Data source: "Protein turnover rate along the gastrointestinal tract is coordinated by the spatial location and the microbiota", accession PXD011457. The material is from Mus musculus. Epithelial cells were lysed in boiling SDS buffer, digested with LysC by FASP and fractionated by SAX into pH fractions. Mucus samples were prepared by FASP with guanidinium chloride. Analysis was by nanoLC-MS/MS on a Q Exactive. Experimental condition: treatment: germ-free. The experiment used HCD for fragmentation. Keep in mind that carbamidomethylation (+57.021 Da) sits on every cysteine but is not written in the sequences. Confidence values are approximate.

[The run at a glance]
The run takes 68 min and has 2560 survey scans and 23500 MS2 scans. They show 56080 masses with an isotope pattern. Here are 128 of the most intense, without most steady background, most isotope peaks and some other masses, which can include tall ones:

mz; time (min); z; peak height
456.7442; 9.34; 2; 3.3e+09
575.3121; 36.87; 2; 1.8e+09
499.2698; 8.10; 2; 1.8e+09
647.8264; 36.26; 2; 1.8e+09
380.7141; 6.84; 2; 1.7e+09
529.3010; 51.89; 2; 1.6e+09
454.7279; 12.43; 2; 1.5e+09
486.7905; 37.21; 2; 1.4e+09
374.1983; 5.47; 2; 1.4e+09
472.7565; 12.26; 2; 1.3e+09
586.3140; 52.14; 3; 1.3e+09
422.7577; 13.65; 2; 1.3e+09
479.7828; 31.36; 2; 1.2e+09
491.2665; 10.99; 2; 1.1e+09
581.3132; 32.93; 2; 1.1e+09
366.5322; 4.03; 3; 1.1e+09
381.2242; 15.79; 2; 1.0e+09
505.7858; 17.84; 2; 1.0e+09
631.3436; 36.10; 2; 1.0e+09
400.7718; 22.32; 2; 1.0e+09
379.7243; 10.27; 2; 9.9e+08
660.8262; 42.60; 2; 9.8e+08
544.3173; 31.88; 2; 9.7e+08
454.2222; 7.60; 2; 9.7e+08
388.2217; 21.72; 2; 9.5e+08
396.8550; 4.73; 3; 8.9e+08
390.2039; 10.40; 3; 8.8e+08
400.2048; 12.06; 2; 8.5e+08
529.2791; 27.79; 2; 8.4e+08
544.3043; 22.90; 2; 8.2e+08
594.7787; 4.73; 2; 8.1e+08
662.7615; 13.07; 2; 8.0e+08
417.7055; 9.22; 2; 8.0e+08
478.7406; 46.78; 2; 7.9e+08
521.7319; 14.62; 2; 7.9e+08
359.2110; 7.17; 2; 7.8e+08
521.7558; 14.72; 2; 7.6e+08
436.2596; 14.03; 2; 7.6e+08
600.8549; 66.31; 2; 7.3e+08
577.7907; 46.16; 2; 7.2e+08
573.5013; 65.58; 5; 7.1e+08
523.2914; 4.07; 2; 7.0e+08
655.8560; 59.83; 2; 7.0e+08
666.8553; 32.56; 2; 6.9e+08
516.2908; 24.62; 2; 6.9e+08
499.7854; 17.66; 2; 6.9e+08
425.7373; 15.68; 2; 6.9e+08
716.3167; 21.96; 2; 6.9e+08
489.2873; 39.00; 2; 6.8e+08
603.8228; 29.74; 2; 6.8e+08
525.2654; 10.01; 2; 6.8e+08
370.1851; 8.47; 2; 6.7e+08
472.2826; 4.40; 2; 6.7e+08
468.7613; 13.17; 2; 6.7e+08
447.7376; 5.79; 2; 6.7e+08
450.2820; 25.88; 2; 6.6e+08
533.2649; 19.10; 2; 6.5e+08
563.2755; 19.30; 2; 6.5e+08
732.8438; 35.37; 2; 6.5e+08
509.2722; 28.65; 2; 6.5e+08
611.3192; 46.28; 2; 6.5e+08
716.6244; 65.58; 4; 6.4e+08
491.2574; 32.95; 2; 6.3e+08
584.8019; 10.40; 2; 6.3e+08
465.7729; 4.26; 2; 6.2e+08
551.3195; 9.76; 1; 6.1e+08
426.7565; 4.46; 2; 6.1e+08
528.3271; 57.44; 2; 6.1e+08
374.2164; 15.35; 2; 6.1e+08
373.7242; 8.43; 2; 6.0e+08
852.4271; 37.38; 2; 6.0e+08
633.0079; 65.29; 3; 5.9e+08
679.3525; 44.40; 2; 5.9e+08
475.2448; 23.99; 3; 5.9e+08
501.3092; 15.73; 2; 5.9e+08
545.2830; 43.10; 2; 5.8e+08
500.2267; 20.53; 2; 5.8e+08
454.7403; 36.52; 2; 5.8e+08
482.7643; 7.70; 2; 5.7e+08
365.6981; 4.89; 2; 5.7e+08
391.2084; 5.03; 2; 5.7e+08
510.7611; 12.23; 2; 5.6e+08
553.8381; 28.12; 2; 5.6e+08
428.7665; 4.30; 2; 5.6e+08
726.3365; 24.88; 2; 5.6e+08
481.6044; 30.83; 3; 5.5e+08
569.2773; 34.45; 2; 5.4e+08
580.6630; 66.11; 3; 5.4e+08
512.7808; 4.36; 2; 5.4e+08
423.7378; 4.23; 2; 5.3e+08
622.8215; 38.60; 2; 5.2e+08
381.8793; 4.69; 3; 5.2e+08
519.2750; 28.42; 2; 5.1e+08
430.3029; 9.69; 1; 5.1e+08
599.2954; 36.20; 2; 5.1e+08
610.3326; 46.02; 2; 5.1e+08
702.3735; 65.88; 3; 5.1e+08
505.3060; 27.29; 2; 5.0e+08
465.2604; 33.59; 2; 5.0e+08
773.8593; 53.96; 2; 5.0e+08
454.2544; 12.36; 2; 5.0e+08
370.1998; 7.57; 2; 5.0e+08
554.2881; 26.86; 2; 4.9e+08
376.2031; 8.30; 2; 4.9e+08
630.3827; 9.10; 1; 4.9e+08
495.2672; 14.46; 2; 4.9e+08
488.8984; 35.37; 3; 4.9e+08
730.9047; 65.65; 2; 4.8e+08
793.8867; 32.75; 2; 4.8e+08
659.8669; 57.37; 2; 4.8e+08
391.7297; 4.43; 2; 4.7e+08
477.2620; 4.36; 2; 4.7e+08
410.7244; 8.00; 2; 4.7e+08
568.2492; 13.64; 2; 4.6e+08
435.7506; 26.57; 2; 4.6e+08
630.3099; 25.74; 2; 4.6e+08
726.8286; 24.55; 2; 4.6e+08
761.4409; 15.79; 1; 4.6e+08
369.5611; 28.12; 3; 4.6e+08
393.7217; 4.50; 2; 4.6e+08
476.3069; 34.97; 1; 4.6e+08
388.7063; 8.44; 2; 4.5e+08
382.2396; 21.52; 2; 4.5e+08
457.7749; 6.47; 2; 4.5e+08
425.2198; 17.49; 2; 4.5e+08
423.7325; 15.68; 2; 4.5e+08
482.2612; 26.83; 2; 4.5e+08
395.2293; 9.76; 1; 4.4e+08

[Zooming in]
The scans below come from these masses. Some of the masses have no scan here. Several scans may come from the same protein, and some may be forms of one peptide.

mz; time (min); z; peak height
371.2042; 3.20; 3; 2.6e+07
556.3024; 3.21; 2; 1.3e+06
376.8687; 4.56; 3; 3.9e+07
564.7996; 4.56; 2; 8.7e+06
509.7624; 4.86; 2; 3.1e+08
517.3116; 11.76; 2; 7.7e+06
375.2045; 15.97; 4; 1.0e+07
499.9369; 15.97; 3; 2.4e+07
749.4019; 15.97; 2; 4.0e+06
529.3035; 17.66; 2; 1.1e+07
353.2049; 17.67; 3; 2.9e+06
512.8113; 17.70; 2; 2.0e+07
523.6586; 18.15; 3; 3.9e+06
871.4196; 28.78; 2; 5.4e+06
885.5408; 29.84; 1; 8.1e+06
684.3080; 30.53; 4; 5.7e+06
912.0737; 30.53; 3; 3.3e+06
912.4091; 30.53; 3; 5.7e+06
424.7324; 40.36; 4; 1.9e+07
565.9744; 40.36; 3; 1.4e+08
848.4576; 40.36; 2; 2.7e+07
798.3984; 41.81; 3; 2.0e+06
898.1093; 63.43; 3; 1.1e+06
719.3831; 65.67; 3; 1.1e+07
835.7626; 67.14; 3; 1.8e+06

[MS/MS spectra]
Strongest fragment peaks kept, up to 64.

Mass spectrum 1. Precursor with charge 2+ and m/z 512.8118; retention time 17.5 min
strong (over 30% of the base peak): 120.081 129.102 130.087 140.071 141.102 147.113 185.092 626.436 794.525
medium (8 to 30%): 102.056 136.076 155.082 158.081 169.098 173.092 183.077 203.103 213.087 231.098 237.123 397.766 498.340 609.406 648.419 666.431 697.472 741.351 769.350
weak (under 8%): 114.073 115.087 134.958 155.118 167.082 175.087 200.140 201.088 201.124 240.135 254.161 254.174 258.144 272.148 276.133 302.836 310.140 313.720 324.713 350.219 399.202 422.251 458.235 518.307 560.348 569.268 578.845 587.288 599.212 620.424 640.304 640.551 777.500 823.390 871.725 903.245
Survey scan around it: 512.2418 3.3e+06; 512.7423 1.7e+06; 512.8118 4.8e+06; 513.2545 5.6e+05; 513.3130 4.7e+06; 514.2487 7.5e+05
Identified fragments:
147.113  y1+
626.436  y5+
313.720  y5++
697.472  y6+
794.525  y7+
397.766  y7++
231.098  b2+
129.102  y1-H2O+
130.087  y1-NH3+
609.406  y5-NH3+
777.500  y7-NH3+
213.087  b2-H2O+
310.140  b3-H2O+
102.056  a1+
203.103  a2+
141.102  internal PA-CO
169.098  internal PA
254.161  internal PR
422.251  internal PAPR
648.419  internal PAPRII
Candidate sequences:
- ETPAPRIIK, probability 95%
Source protein: Sulfotransferase (Sult1a1, E9QNL5)

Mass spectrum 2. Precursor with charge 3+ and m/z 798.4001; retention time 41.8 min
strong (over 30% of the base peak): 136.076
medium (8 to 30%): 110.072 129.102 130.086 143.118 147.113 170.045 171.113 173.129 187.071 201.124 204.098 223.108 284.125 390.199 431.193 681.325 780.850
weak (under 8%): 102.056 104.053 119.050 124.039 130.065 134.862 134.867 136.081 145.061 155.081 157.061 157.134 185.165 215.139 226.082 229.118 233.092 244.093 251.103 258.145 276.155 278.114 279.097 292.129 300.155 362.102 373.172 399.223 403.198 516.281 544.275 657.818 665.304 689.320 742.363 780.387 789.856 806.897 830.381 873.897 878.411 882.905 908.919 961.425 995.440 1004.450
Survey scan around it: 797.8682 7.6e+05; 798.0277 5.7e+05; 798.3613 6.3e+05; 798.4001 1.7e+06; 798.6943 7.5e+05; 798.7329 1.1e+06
Identified fragments:
147.113  y1+
276.155  y2+
390.199  y3+
681.325  y5+
780.387  y6+
171.113  b2+
399.223  b4+
806.897  b14++
129.102  y1-H2O+
130.086  y1-NH3+
258.145  y2-H2O+
373.172  y3-NH3+
143.118  a2+
201.124  internal ID-CO
226.082  internal NE-H2O
229.118  internal ID
244.093  internal NE
292.129  internal YQ
300.155  internal AID
102.056  E immonium
110.072  H immonium
136.076  Y immonium
Candidate sequences:
- VAIDLGYRHIDCAQVYQNEK via the M+1 peak, probability 85%
- other, probability 15%
Source protein: Aldo-keto reductase family 1 member B1 (Akr1b1, P45376)

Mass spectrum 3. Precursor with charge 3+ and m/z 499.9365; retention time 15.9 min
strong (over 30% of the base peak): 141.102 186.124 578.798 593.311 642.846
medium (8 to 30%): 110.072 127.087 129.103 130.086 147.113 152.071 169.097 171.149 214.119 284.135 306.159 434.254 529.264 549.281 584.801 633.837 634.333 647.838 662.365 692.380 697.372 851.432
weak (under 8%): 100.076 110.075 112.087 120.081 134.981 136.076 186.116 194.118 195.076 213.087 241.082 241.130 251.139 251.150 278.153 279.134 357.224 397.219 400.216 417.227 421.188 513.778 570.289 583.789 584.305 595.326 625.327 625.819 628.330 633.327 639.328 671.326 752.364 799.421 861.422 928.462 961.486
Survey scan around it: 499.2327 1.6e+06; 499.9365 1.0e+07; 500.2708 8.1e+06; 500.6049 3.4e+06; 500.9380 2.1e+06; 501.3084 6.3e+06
Identified fragments:
147.113  y1+
278.153  y2+
434.254  y3+
549.281  y4+
662.365  y5+
799.421  y6+
400.216  y6++
928.462  y7+
593.311  y9++
642.846  y10++
692.380  y11++
214.119  b2+
129.103  y1-H2O+
130.086  y1-NH3+
417.227  y3-NH3+
584.305  y9-H2O++
584.801  y9-NH3++
633.837  y10-H2O++
634.333  y10-NH3++
186.124  a2+
251.150  internal HL
357.224  internal VTR
110.072  H immonium
112.087  R-NH3 immonium
Candidate sequences:
- NVVTREHLDRMK, probability 99%
Source protein: S-adenosylhomocysteine hydrolase-like protein 1 (Ahcyl1, Q80SW1) (or a close relative)

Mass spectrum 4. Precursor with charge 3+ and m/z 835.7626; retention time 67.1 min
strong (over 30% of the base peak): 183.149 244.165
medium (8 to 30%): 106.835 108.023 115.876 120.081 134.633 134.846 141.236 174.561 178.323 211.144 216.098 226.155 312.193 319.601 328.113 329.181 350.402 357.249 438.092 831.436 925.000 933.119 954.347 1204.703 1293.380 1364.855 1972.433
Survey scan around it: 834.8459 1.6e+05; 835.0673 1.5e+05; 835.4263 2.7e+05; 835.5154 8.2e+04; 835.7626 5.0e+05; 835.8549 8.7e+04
Identified fragments:
244.165  y2+
357.249  y3+
925.000  y16++
328.113  b3+
226.155  y2-H2O+
312.193  internal PLT
329.181  internal LTN
120.081  F immonium
Candidate sequences:
- DDPLTNLNTAFDVAERFLDIPK via the M+1 peak, probability 60%
- other, probability 40%
Source protein: Alpha-actinin-1 (Actn1, Q7TPR4), if the peptide is right

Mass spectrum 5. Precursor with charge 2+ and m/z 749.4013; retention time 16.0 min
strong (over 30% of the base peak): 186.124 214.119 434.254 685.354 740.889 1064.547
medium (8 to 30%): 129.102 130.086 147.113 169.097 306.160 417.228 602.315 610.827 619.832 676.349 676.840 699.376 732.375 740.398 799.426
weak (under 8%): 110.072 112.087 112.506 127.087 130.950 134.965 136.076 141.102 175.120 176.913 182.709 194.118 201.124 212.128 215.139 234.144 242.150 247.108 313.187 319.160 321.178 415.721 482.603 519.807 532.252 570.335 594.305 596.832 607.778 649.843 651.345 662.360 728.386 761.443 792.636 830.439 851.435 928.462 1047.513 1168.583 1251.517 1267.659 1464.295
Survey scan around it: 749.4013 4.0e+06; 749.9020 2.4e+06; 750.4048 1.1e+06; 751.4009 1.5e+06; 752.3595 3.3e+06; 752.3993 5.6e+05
The same neutral mass as scan 3, in a different charge state and at about the same time. Recurring here: that scan's b2+, y1+, y3+, y5+, y6+ and y7+.
Identified fragments:
147.113  y1+
434.254  y3+
662.360  y5+
799.426  y6+
928.462  y7+
214.119  b2+
313.187  b3+
570.335  b5+
699.376  b6+
1064.547  b9+
610.827  b10++
676.349  b11++
129.102  y1-H2O+
130.086  y1-NH3+
417.228  y3-NH3+
532.252  y4-NH3+
1168.583  y9-NH3+
1267.659  y10-NH3+
1047.513  b9-NH3+
602.315  b10-NH3++
186.124  a2+
740.398  prec-H2O++
740.889  prec-NH3++
201.124  internal VT
110.072  H immonium
112.087  R-NH3 immonium
Candidate sequences:
- NVVTREHLDRMK, probability 99%
Source protein: S-adenosylhomocysteine hydrolase-like protein 1 (Ahcyl1, Q80SW1) (or a close relative)

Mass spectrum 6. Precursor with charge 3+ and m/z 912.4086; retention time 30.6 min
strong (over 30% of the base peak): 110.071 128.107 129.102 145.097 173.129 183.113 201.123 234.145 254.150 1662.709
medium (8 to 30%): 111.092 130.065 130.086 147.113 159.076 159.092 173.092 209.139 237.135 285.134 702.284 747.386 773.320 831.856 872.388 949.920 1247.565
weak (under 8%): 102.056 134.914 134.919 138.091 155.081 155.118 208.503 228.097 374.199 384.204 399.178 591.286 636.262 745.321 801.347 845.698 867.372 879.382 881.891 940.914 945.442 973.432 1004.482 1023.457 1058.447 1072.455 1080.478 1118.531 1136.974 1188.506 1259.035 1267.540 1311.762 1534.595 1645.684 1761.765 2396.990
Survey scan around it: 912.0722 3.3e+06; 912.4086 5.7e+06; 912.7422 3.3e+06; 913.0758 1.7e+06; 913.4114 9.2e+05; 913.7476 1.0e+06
Identified fragments:
147.113  y1+
234.145  y2+
591.286  y5+
747.386  y6+
374.199  y6++
1004.482  y8+
1118.531  y9+
1247.565  y10+
1662.709  y14+
831.856  y14++
1761.765  y15+
949.920  y16++
1023.457  y17++
1080.478  y18++
1188.506  y20++
1267.540  y22++
201.123  b2+
973.432  b9+
1072.455  b19++
129.102  y1-H2O+
130.086  y1-NH3+
1645.684  y14-NH3+
872.388  y15-H2O++
940.914  y16-H2O++
1259.035  y22-NH3++
183.113  b2-H2O+
254.150  b3-H2O+
173.129  a2+
945.442  a9+
145.097  internal TA-CO
155.081  internal TA-H2O
159.076  internal AS
173.092  internal TA
209.139  internal HV-CO
237.135  internal HV
285.134  internal FH
384.204  internal FHV
399.178  internal NFH
102.056  E immonium
110.071  H immonium
159.092  W immonium
Candidate sequences:
- VTASSENFHVGENDENQERGNWSK via the M+1 peak, probability 99%
Source protein: Sodium- and chloride-dependent neutral and basic amino acid transporter B(0+) (Slc6a14, Q9JMA9)

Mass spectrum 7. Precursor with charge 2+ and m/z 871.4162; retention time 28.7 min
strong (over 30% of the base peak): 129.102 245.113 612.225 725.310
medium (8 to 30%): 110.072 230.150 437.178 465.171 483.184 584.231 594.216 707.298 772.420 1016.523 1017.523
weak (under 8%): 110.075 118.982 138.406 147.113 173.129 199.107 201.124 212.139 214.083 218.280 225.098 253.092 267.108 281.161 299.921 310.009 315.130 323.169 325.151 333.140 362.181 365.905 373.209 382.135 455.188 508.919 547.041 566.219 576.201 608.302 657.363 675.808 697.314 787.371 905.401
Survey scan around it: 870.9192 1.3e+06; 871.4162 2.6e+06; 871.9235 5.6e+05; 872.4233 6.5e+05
Identified fragments:
245.113  y2+
373.209  y3+
1016.523  y10+
483.184  b4+
612.225  b5+
725.310  b6+
465.171  b4-H2O+
594.216  b5-H2O+
707.298  b6-H2O+
905.401  b8-H2O+
675.808  b13-H2O++
455.188  a4+
584.231  a5+
697.314  a6+
173.129  internal IS-CO
199.107  internal PT
201.124  internal IS
212.139  internal TK-H2O
225.098  internal DH-CO
230.150  internal TK
253.092  internal DH
267.108  internal HE
333.140  internal SGST
382.135  internal DHE
110.072  H immonium
1017.523  y10+ iso1
Candidate sequences:
- ETDHEIPTISGSTKPE via the M+1 peak, probability 80%
- other, probability 20%
Source protein: Sodium- and chloride-dependent neutral and basic amino acid transporter B(0+) (Slc6a14, Q9JMA9), if the peptide is right

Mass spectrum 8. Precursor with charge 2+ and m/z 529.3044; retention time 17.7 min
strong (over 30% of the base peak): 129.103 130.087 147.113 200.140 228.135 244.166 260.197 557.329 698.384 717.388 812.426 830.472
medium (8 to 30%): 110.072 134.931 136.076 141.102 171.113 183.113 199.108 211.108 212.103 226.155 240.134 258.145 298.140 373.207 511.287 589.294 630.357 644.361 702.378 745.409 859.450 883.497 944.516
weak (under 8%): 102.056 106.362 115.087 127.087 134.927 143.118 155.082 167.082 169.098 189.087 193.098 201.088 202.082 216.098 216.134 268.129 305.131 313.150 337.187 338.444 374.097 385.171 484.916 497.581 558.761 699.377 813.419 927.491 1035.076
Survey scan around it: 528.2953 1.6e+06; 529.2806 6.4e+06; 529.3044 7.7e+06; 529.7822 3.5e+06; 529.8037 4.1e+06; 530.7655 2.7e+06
Identified fragments:
147.113  y1+
373.207  y3+
630.357  y5+
717.388  y6+
830.472  y7+
944.516  y8+
228.135  b2+
129.103  y1-H2O+
130.087  y1-NH3+
258.145  y2-H2O+
699.377  y6-H2O+
927.491  y8-NH3+
211.108  b2-NH3+
511.287  b5-H2O+
200.140  a2+
102.056  E immonium
Candidate sequences:
- LNLSTRPEK, probability 98%
Source protein: Threonine--tRNA ligase 1, cytoplasmic (Tars1, Q9D0R2)
Likely interfering peptide: TPNTSPAELK [z=2] - b2+ 199.108, y2+ 260.197, b3+ 313.150, y5+ 557.329, y6+ 644.361, y7+ 745.409, y8+ 859.450

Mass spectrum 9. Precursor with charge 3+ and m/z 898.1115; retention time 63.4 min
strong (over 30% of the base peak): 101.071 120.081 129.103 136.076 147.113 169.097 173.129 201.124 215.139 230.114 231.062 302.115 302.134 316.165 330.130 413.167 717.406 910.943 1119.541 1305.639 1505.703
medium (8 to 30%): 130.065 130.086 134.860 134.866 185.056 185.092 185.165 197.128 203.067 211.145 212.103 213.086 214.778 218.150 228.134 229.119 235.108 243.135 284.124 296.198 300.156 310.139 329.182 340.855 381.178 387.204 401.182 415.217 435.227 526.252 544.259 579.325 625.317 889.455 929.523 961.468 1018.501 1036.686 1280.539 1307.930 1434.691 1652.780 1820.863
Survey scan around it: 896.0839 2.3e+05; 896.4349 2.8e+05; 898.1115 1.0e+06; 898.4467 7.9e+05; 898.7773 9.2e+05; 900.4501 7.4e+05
Identified fragments:
147.113  y1+
717.406  y5+
889.455  y7+
1018.501  y8+
1119.541  y9+
1305.639  y11+
1434.691  y12+
1505.703  y13+
1652.780  y14+
1820.863  y16+
910.943  y16++
961.468  y17++
231.062  b2+
330.130  b3+
544.259  b5+
129.103  y1-H2O+
130.086  y1-NH3+
526.252  b5-H2O+
625.317  b6-H2O+
203.067  a2+
302.134  a3+
169.097  internal PA
173.129  internal TV-CO
197.128  internal IT-H2O
201.124  internal TV
212.103  internal QT-H2O
215.139  internal IT
228.134  internal VQ
230.114  internal QT
316.165  internal PAF
329.182  internal TVQ
387.204  internal PAFA
101.071  Q immonium
120.081  F immonium
Candidate sequences:
- N(deam)DVITVQTPAFAESVTEGDVRWEK, probability 98%
Source protein: Dihydrolipoyllysine-residue succinyltransferase component of 2-oxoglutarate dehydrogenase complex, mitochondrial (Dlst, Q9D2G2)

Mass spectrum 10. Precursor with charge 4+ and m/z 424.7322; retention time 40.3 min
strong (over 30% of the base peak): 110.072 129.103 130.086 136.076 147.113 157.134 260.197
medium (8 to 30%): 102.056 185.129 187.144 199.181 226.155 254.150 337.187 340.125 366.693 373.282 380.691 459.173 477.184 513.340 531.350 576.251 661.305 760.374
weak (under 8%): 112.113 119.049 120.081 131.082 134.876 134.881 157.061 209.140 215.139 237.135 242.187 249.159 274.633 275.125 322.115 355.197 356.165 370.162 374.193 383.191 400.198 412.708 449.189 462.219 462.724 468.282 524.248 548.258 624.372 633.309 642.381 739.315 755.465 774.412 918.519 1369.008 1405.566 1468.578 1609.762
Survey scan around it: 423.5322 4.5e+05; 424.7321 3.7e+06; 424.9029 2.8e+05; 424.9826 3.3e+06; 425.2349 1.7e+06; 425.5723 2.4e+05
Identified fragments:
147.113  y1+
260.197  y2+
373.282  y3+
187.144  y3++
531.350  y5+
185.129  b2+
524.248  b5+
661.305  b6+
760.374  b7+
380.691  b7++
462.219  b8++
129.103  y1-H2O+
130.086  y1-NH3+
242.187  y2-H2O+
513.340  y5-H2O+
642.381  y6-H2O+
755.465  y7-H2O+
254.150  b3-H2O+
157.134  a2+
633.309  a6+
209.140  internal HV-CO
215.139  internal TL
237.135  internal HV
275.125  internal HH
322.115  internal SDH-H2O
340.125  internal SDH
374.193  internal HHV
400.198  internal HVY
477.184  internal SDHH
102.056  E immonium
110.072  H immonium
136.076  Y immonium
Candidate sequences:
- ALSDHHVYLEGTLLK, probability 99%
Source protein: Fructose-bisphosphate aldolase A (Aldoa, P05064) (or a close relative)

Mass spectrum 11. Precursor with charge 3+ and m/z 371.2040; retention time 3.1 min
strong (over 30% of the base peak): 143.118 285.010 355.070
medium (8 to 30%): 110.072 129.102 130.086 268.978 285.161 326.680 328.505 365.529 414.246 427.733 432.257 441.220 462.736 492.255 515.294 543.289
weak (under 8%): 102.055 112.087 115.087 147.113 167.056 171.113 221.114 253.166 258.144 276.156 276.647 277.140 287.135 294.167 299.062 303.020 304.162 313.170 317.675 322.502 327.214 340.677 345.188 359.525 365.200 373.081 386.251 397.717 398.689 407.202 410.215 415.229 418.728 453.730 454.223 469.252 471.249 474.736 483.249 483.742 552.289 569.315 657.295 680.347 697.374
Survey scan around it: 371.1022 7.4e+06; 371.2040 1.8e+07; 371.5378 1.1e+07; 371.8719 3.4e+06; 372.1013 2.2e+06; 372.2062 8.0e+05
Identified fragments:
147.113  y1+
276.156  y2+
432.257  y3+
569.315  y4+
285.161  y4++
471.249  y7++
171.113  b2+
327.214  b3+
414.246  b4+
543.289  b5+
680.347  b6+
340.677  b6++
418.728  b7++
483.249  b8++
129.102  y1-H2O+
130.086  y1-NH3+
258.144  y2-H2O+
415.229  y3-NH3+
552.289  y4-NH3+
276.647  y4-NH3++
462.736  y7-NH3++
410.215  b7-NH3++
474.736  b8-NH3++
143.118  a2+
386.251  a4+
515.294  a5+
365.200  prec-H2O+++
365.529  prec-NH3+++
102.055  E immonium
110.072  H immonium
112.087  R-NH3 immonium
Candidate sequences:
- GLRSEHREK, probability 99%
Source protein: Dihydrolipoyllysine-residue succinyltransferase component of 2-oxoglutarate dehydrogenase complex, mitochondrial (Dlst, Q9D2G2)

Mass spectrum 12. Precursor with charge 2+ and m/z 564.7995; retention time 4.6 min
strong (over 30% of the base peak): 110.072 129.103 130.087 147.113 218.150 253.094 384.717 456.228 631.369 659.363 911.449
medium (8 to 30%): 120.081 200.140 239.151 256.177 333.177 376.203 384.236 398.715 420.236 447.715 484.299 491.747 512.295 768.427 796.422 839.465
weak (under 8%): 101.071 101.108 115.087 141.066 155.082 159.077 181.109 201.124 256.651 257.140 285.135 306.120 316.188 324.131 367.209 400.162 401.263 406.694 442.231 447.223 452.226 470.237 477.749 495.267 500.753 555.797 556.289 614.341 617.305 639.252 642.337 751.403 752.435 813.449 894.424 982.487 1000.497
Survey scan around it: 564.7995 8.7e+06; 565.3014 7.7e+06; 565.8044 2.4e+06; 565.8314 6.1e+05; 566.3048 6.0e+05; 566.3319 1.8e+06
Identified fragments:
147.113  y1+
218.150  y2+
333.177  y3+
470.237  y4+
617.305  y5+
256.177  b2+
384.236  b3+
512.295  b4+
256.651  b4++
659.363  b5+
796.422  b6+
398.715  b6++
911.449  b7+
456.228  b7++
982.487  b8+
491.747  b8++
129.103  y1-H2O+
130.087  y1-NH3+
200.140  y2-H2O+
201.124  y2-NH3+
452.226  y4-H2O+
239.151  b2-NH3+
367.209  b3-NH3+
495.267  b4-NH3+
642.337  b5-NH3+
894.424  b7-NH3+
447.223  b7-H2O++
447.715  b7-NH3++
484.299  a4+
631.369  a5+
768.427  a6+
555.797  prec-H2O++
556.289  prec-NH3++
253.094  internal HD
257.140  internal FH-CO
285.135  internal FH
324.131  internal HDA
400.162  internal FHD
101.071  Q immonium
101.108  K immonium
110.072  H immonium
120.081  F immonium
Candidate sequences:
- VRQQFHDAK, probability 99%
Source protein: Threonine--tRNA ligase 1, cytoplasmic (Tars1, Q9D0R2)

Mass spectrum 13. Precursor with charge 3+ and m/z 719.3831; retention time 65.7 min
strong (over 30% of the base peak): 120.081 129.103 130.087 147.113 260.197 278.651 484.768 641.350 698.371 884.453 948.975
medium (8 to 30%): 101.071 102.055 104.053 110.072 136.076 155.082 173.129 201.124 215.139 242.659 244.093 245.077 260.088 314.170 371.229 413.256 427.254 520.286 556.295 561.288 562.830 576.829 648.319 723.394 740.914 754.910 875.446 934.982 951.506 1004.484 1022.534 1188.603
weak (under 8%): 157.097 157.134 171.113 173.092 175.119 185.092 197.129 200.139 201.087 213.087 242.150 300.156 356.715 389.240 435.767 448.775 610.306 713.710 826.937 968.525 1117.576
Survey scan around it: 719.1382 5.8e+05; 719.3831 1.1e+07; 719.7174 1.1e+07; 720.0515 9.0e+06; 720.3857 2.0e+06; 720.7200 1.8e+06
Identified fragments:
147.113  y1+
260.197  y2+
389.240  y3+
561.288  y5+
648.319  y6+
875.446  y8+
1004.484  y9+
1117.576  y10+
1188.603  y11+
556.295  b5+
278.651  b5++
314.170  b6++
427.254  b8++
968.525  b9+
484.768  b9++
520.286  b10++
576.829  b11++
641.350  b12++
698.371  b13++
754.910  b14++
826.937  b16++
884.453  b17++
948.975  b18++
129.103  y1-H2O+
130.087  y1-NH3+
371.229  y3-H2O+
610.306  b6-NH3+
723.394  b7-NH3+
951.506  b9-NH3+
1022.534  b10-NH3+
713.710  prec-NH3+++
173.129  internal LS-CO
201.124  internal LS
244.093  internal EN
245.077  internal DE
260.088  internal SGD
300.156  internal DAI
102.055  E immonium
Candidate sequences:
- GRARDAILDALENLSGDELK, probability 99%
Source protein: Apoptosis-associated speck-like protein containing a CARD (Pycard, Q9EPB4)

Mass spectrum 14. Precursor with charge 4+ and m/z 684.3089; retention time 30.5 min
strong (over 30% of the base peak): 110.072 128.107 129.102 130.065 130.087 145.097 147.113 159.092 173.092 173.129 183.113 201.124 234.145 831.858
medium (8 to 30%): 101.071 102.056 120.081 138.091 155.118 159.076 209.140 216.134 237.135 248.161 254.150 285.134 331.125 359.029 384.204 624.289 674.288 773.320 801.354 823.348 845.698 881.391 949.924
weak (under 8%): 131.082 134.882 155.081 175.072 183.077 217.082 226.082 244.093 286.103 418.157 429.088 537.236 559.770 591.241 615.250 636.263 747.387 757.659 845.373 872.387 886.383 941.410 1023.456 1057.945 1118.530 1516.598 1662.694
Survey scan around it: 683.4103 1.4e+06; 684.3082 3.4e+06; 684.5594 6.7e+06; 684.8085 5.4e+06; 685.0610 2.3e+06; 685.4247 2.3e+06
Identified fragments:
147.113  y1+
234.145  y2+
747.387  y6+
1118.530  y9+
559.770  y9++
624.289  y10++
1662.694  y14+
831.858  y14++
881.391  y15++
949.924  y16++
1023.456  y17++
845.373  y22+++
201.124  b2+
129.102  y1-H2O+
130.087  y1-NH3+
216.134  y2-H2O+
823.348  y14-NH3++
872.387  y15-H2O++
941.410  y16-NH3++
183.113  b2-H2O+
254.150  b3-H2O+
173.129  a2+
131.082  internal AS-CO
145.097  internal TA-CO
155.081  internal TA-H2O
159.076  internal AS
173.092  internal TA
175.072  internal SS
209.140  internal HV-CO
217.082  internal SE
226.082  internal EN-H2O
237.135  internal HV
244.093  internal EN
285.134  internal FH
331.125  internal SEN
384.204  internal FHV
418.157  internal SSEN
101.071  Q immonium
102.056  E immonium
110.072  H immonium
120.081  F immonium
159.092  W immonium
Candidate sequences:
- VTASSENFHVGENDENQERGNWSK, probability 90%
Source protein: Sodium- and chloride-dependent neutral and basic amino acid transporter B(0+) (Slc6a14, Q9JMA9)

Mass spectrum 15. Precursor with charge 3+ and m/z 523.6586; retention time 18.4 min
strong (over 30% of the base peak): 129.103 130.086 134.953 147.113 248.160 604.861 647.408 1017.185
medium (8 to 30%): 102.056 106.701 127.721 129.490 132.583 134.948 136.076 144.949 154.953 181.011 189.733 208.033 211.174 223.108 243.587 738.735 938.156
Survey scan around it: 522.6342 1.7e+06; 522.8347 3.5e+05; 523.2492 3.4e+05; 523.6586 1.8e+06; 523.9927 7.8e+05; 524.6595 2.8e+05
Identified fragments: none
Candidate sequences: no reliable match

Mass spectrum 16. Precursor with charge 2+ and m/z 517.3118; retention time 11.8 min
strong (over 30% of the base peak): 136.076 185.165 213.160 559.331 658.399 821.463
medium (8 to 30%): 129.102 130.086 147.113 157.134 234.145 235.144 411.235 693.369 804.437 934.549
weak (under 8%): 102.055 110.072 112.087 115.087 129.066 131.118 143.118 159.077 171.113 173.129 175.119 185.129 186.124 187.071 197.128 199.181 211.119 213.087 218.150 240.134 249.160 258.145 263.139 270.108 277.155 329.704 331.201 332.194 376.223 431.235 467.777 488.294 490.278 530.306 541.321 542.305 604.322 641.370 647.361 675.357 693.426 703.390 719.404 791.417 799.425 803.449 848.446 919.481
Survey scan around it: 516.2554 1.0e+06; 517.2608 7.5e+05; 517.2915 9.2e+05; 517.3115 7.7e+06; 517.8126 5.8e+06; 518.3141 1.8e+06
Identified fragments:
147.113  y1+
218.150  y2+
332.194  y3+
488.294  y4+
559.331  y5+
658.399  y6+
329.704  y6++
821.463  y7+
411.235  y7++
934.549  y8+
467.777  y8++
213.160  b2+
376.223  b3+
129.102  y1-H2O+
130.086  y1-NH3+
542.305  y5-NH3+
641.370  y6-NH3+
804.437  y7-NH3+
185.165  a2+
143.118  internal VA-CO
171.113  internal VA
235.144  internal YV-CO
249.160  internal IY-CO
263.139  internal YV
277.155  internal IY
490.278  internal YVAR
112.087  R-NH3 immonium
136.076  Y immonium
Candidate sequences:
- VIYVARNAK, probability 99%
Source protein: Sulfotransferase (Sult1a1, E9QNL5)

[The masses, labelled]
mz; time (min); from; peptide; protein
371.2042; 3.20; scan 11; GLRSEHREK; Dlst
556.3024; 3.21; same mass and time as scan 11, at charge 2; GLRSEHREK; Dlst
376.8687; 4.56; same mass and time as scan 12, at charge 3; VRQQFHDAK; Tars1
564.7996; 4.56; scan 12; VRQQFHDAK; Tars1
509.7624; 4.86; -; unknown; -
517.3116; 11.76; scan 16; VIYVARNAK; Sult1a1
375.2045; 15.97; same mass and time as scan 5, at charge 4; NVVTREHLDRMK; Ahcyl1 (or a close relative)
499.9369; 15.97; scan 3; NVVTREHLDRMK; Ahcyl1 (or a close relative)
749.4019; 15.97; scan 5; NVVTREHLDRMK; Ahcyl1 (or a close relative)
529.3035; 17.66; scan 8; LNLSTRPEK; Tars1
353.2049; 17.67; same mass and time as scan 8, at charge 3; LNLSTRPEK; Tars1
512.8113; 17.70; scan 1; ETPAPRIIK; Sult1a1
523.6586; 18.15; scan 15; unknown; -
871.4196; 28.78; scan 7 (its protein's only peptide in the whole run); ETDHEIPTISGSTKPE via the M+1 peak (uncertain); Slc6a14, if the peptide is right (rests on one peptide)
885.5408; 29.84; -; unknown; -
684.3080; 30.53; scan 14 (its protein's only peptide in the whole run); VTASSENFHVGENDENQERGNWSK; Slc6a14 (rests on one peptide)
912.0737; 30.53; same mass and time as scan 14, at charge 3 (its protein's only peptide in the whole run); VTASSENFHVGENDENQERGNWSK; Slc6a14 (rests on one peptide)
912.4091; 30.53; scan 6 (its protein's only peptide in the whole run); VTASSENFHVGENDENQERGNWSK via the M+1 peak; Slc6a14 (rests on one peptide)
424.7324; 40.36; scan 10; ALSDHHVYLEGTLLK; Aldoa (or a close relative)
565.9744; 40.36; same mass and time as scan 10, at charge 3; ALSDHHVYLEGTLLK; Aldoa (or a close relative)
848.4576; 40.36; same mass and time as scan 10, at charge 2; ALSDHHVYLEGTLLK; Aldoa (or a close relative)
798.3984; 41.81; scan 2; VAIDLGYRHIDCAQVYQNEK via the M+1 peak; Akr1b1
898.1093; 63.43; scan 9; N(deam)DVITVQTPAFAESVTEGDVRWEK; Dlst
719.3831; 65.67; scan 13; GRARDAILDALENLSGDELK; Pycard
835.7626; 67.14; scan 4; DDPLTNLNTAFDVAERFLDIPK via the M+1 peak (uncertain); Actn1, if the peptide is right

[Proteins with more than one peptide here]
- Scans 1 and 16: 2 peptides of Sulfotransferase (Sult1a1, E9QNL5). These scans cover residues 101-109 and 128-136 of its 298 residues.
- Scans 8 and 12: 2 peptides of Threonine--tRNA ligase 1, cytoplasmic (Tars1, Q9D0R2). These scans cover residues 495-503 and 636-644 of its 722 residues.
- Scans 9 and 11: 2 peptides of Dihydrolipoyllysine-residue succinyltransferase component of 2-oxoglutarate dehydrogenase complex, mitochondrial (Dlst, Q9D2G2). These scans cover residues 69-92 and 219-227 of its 454 residues.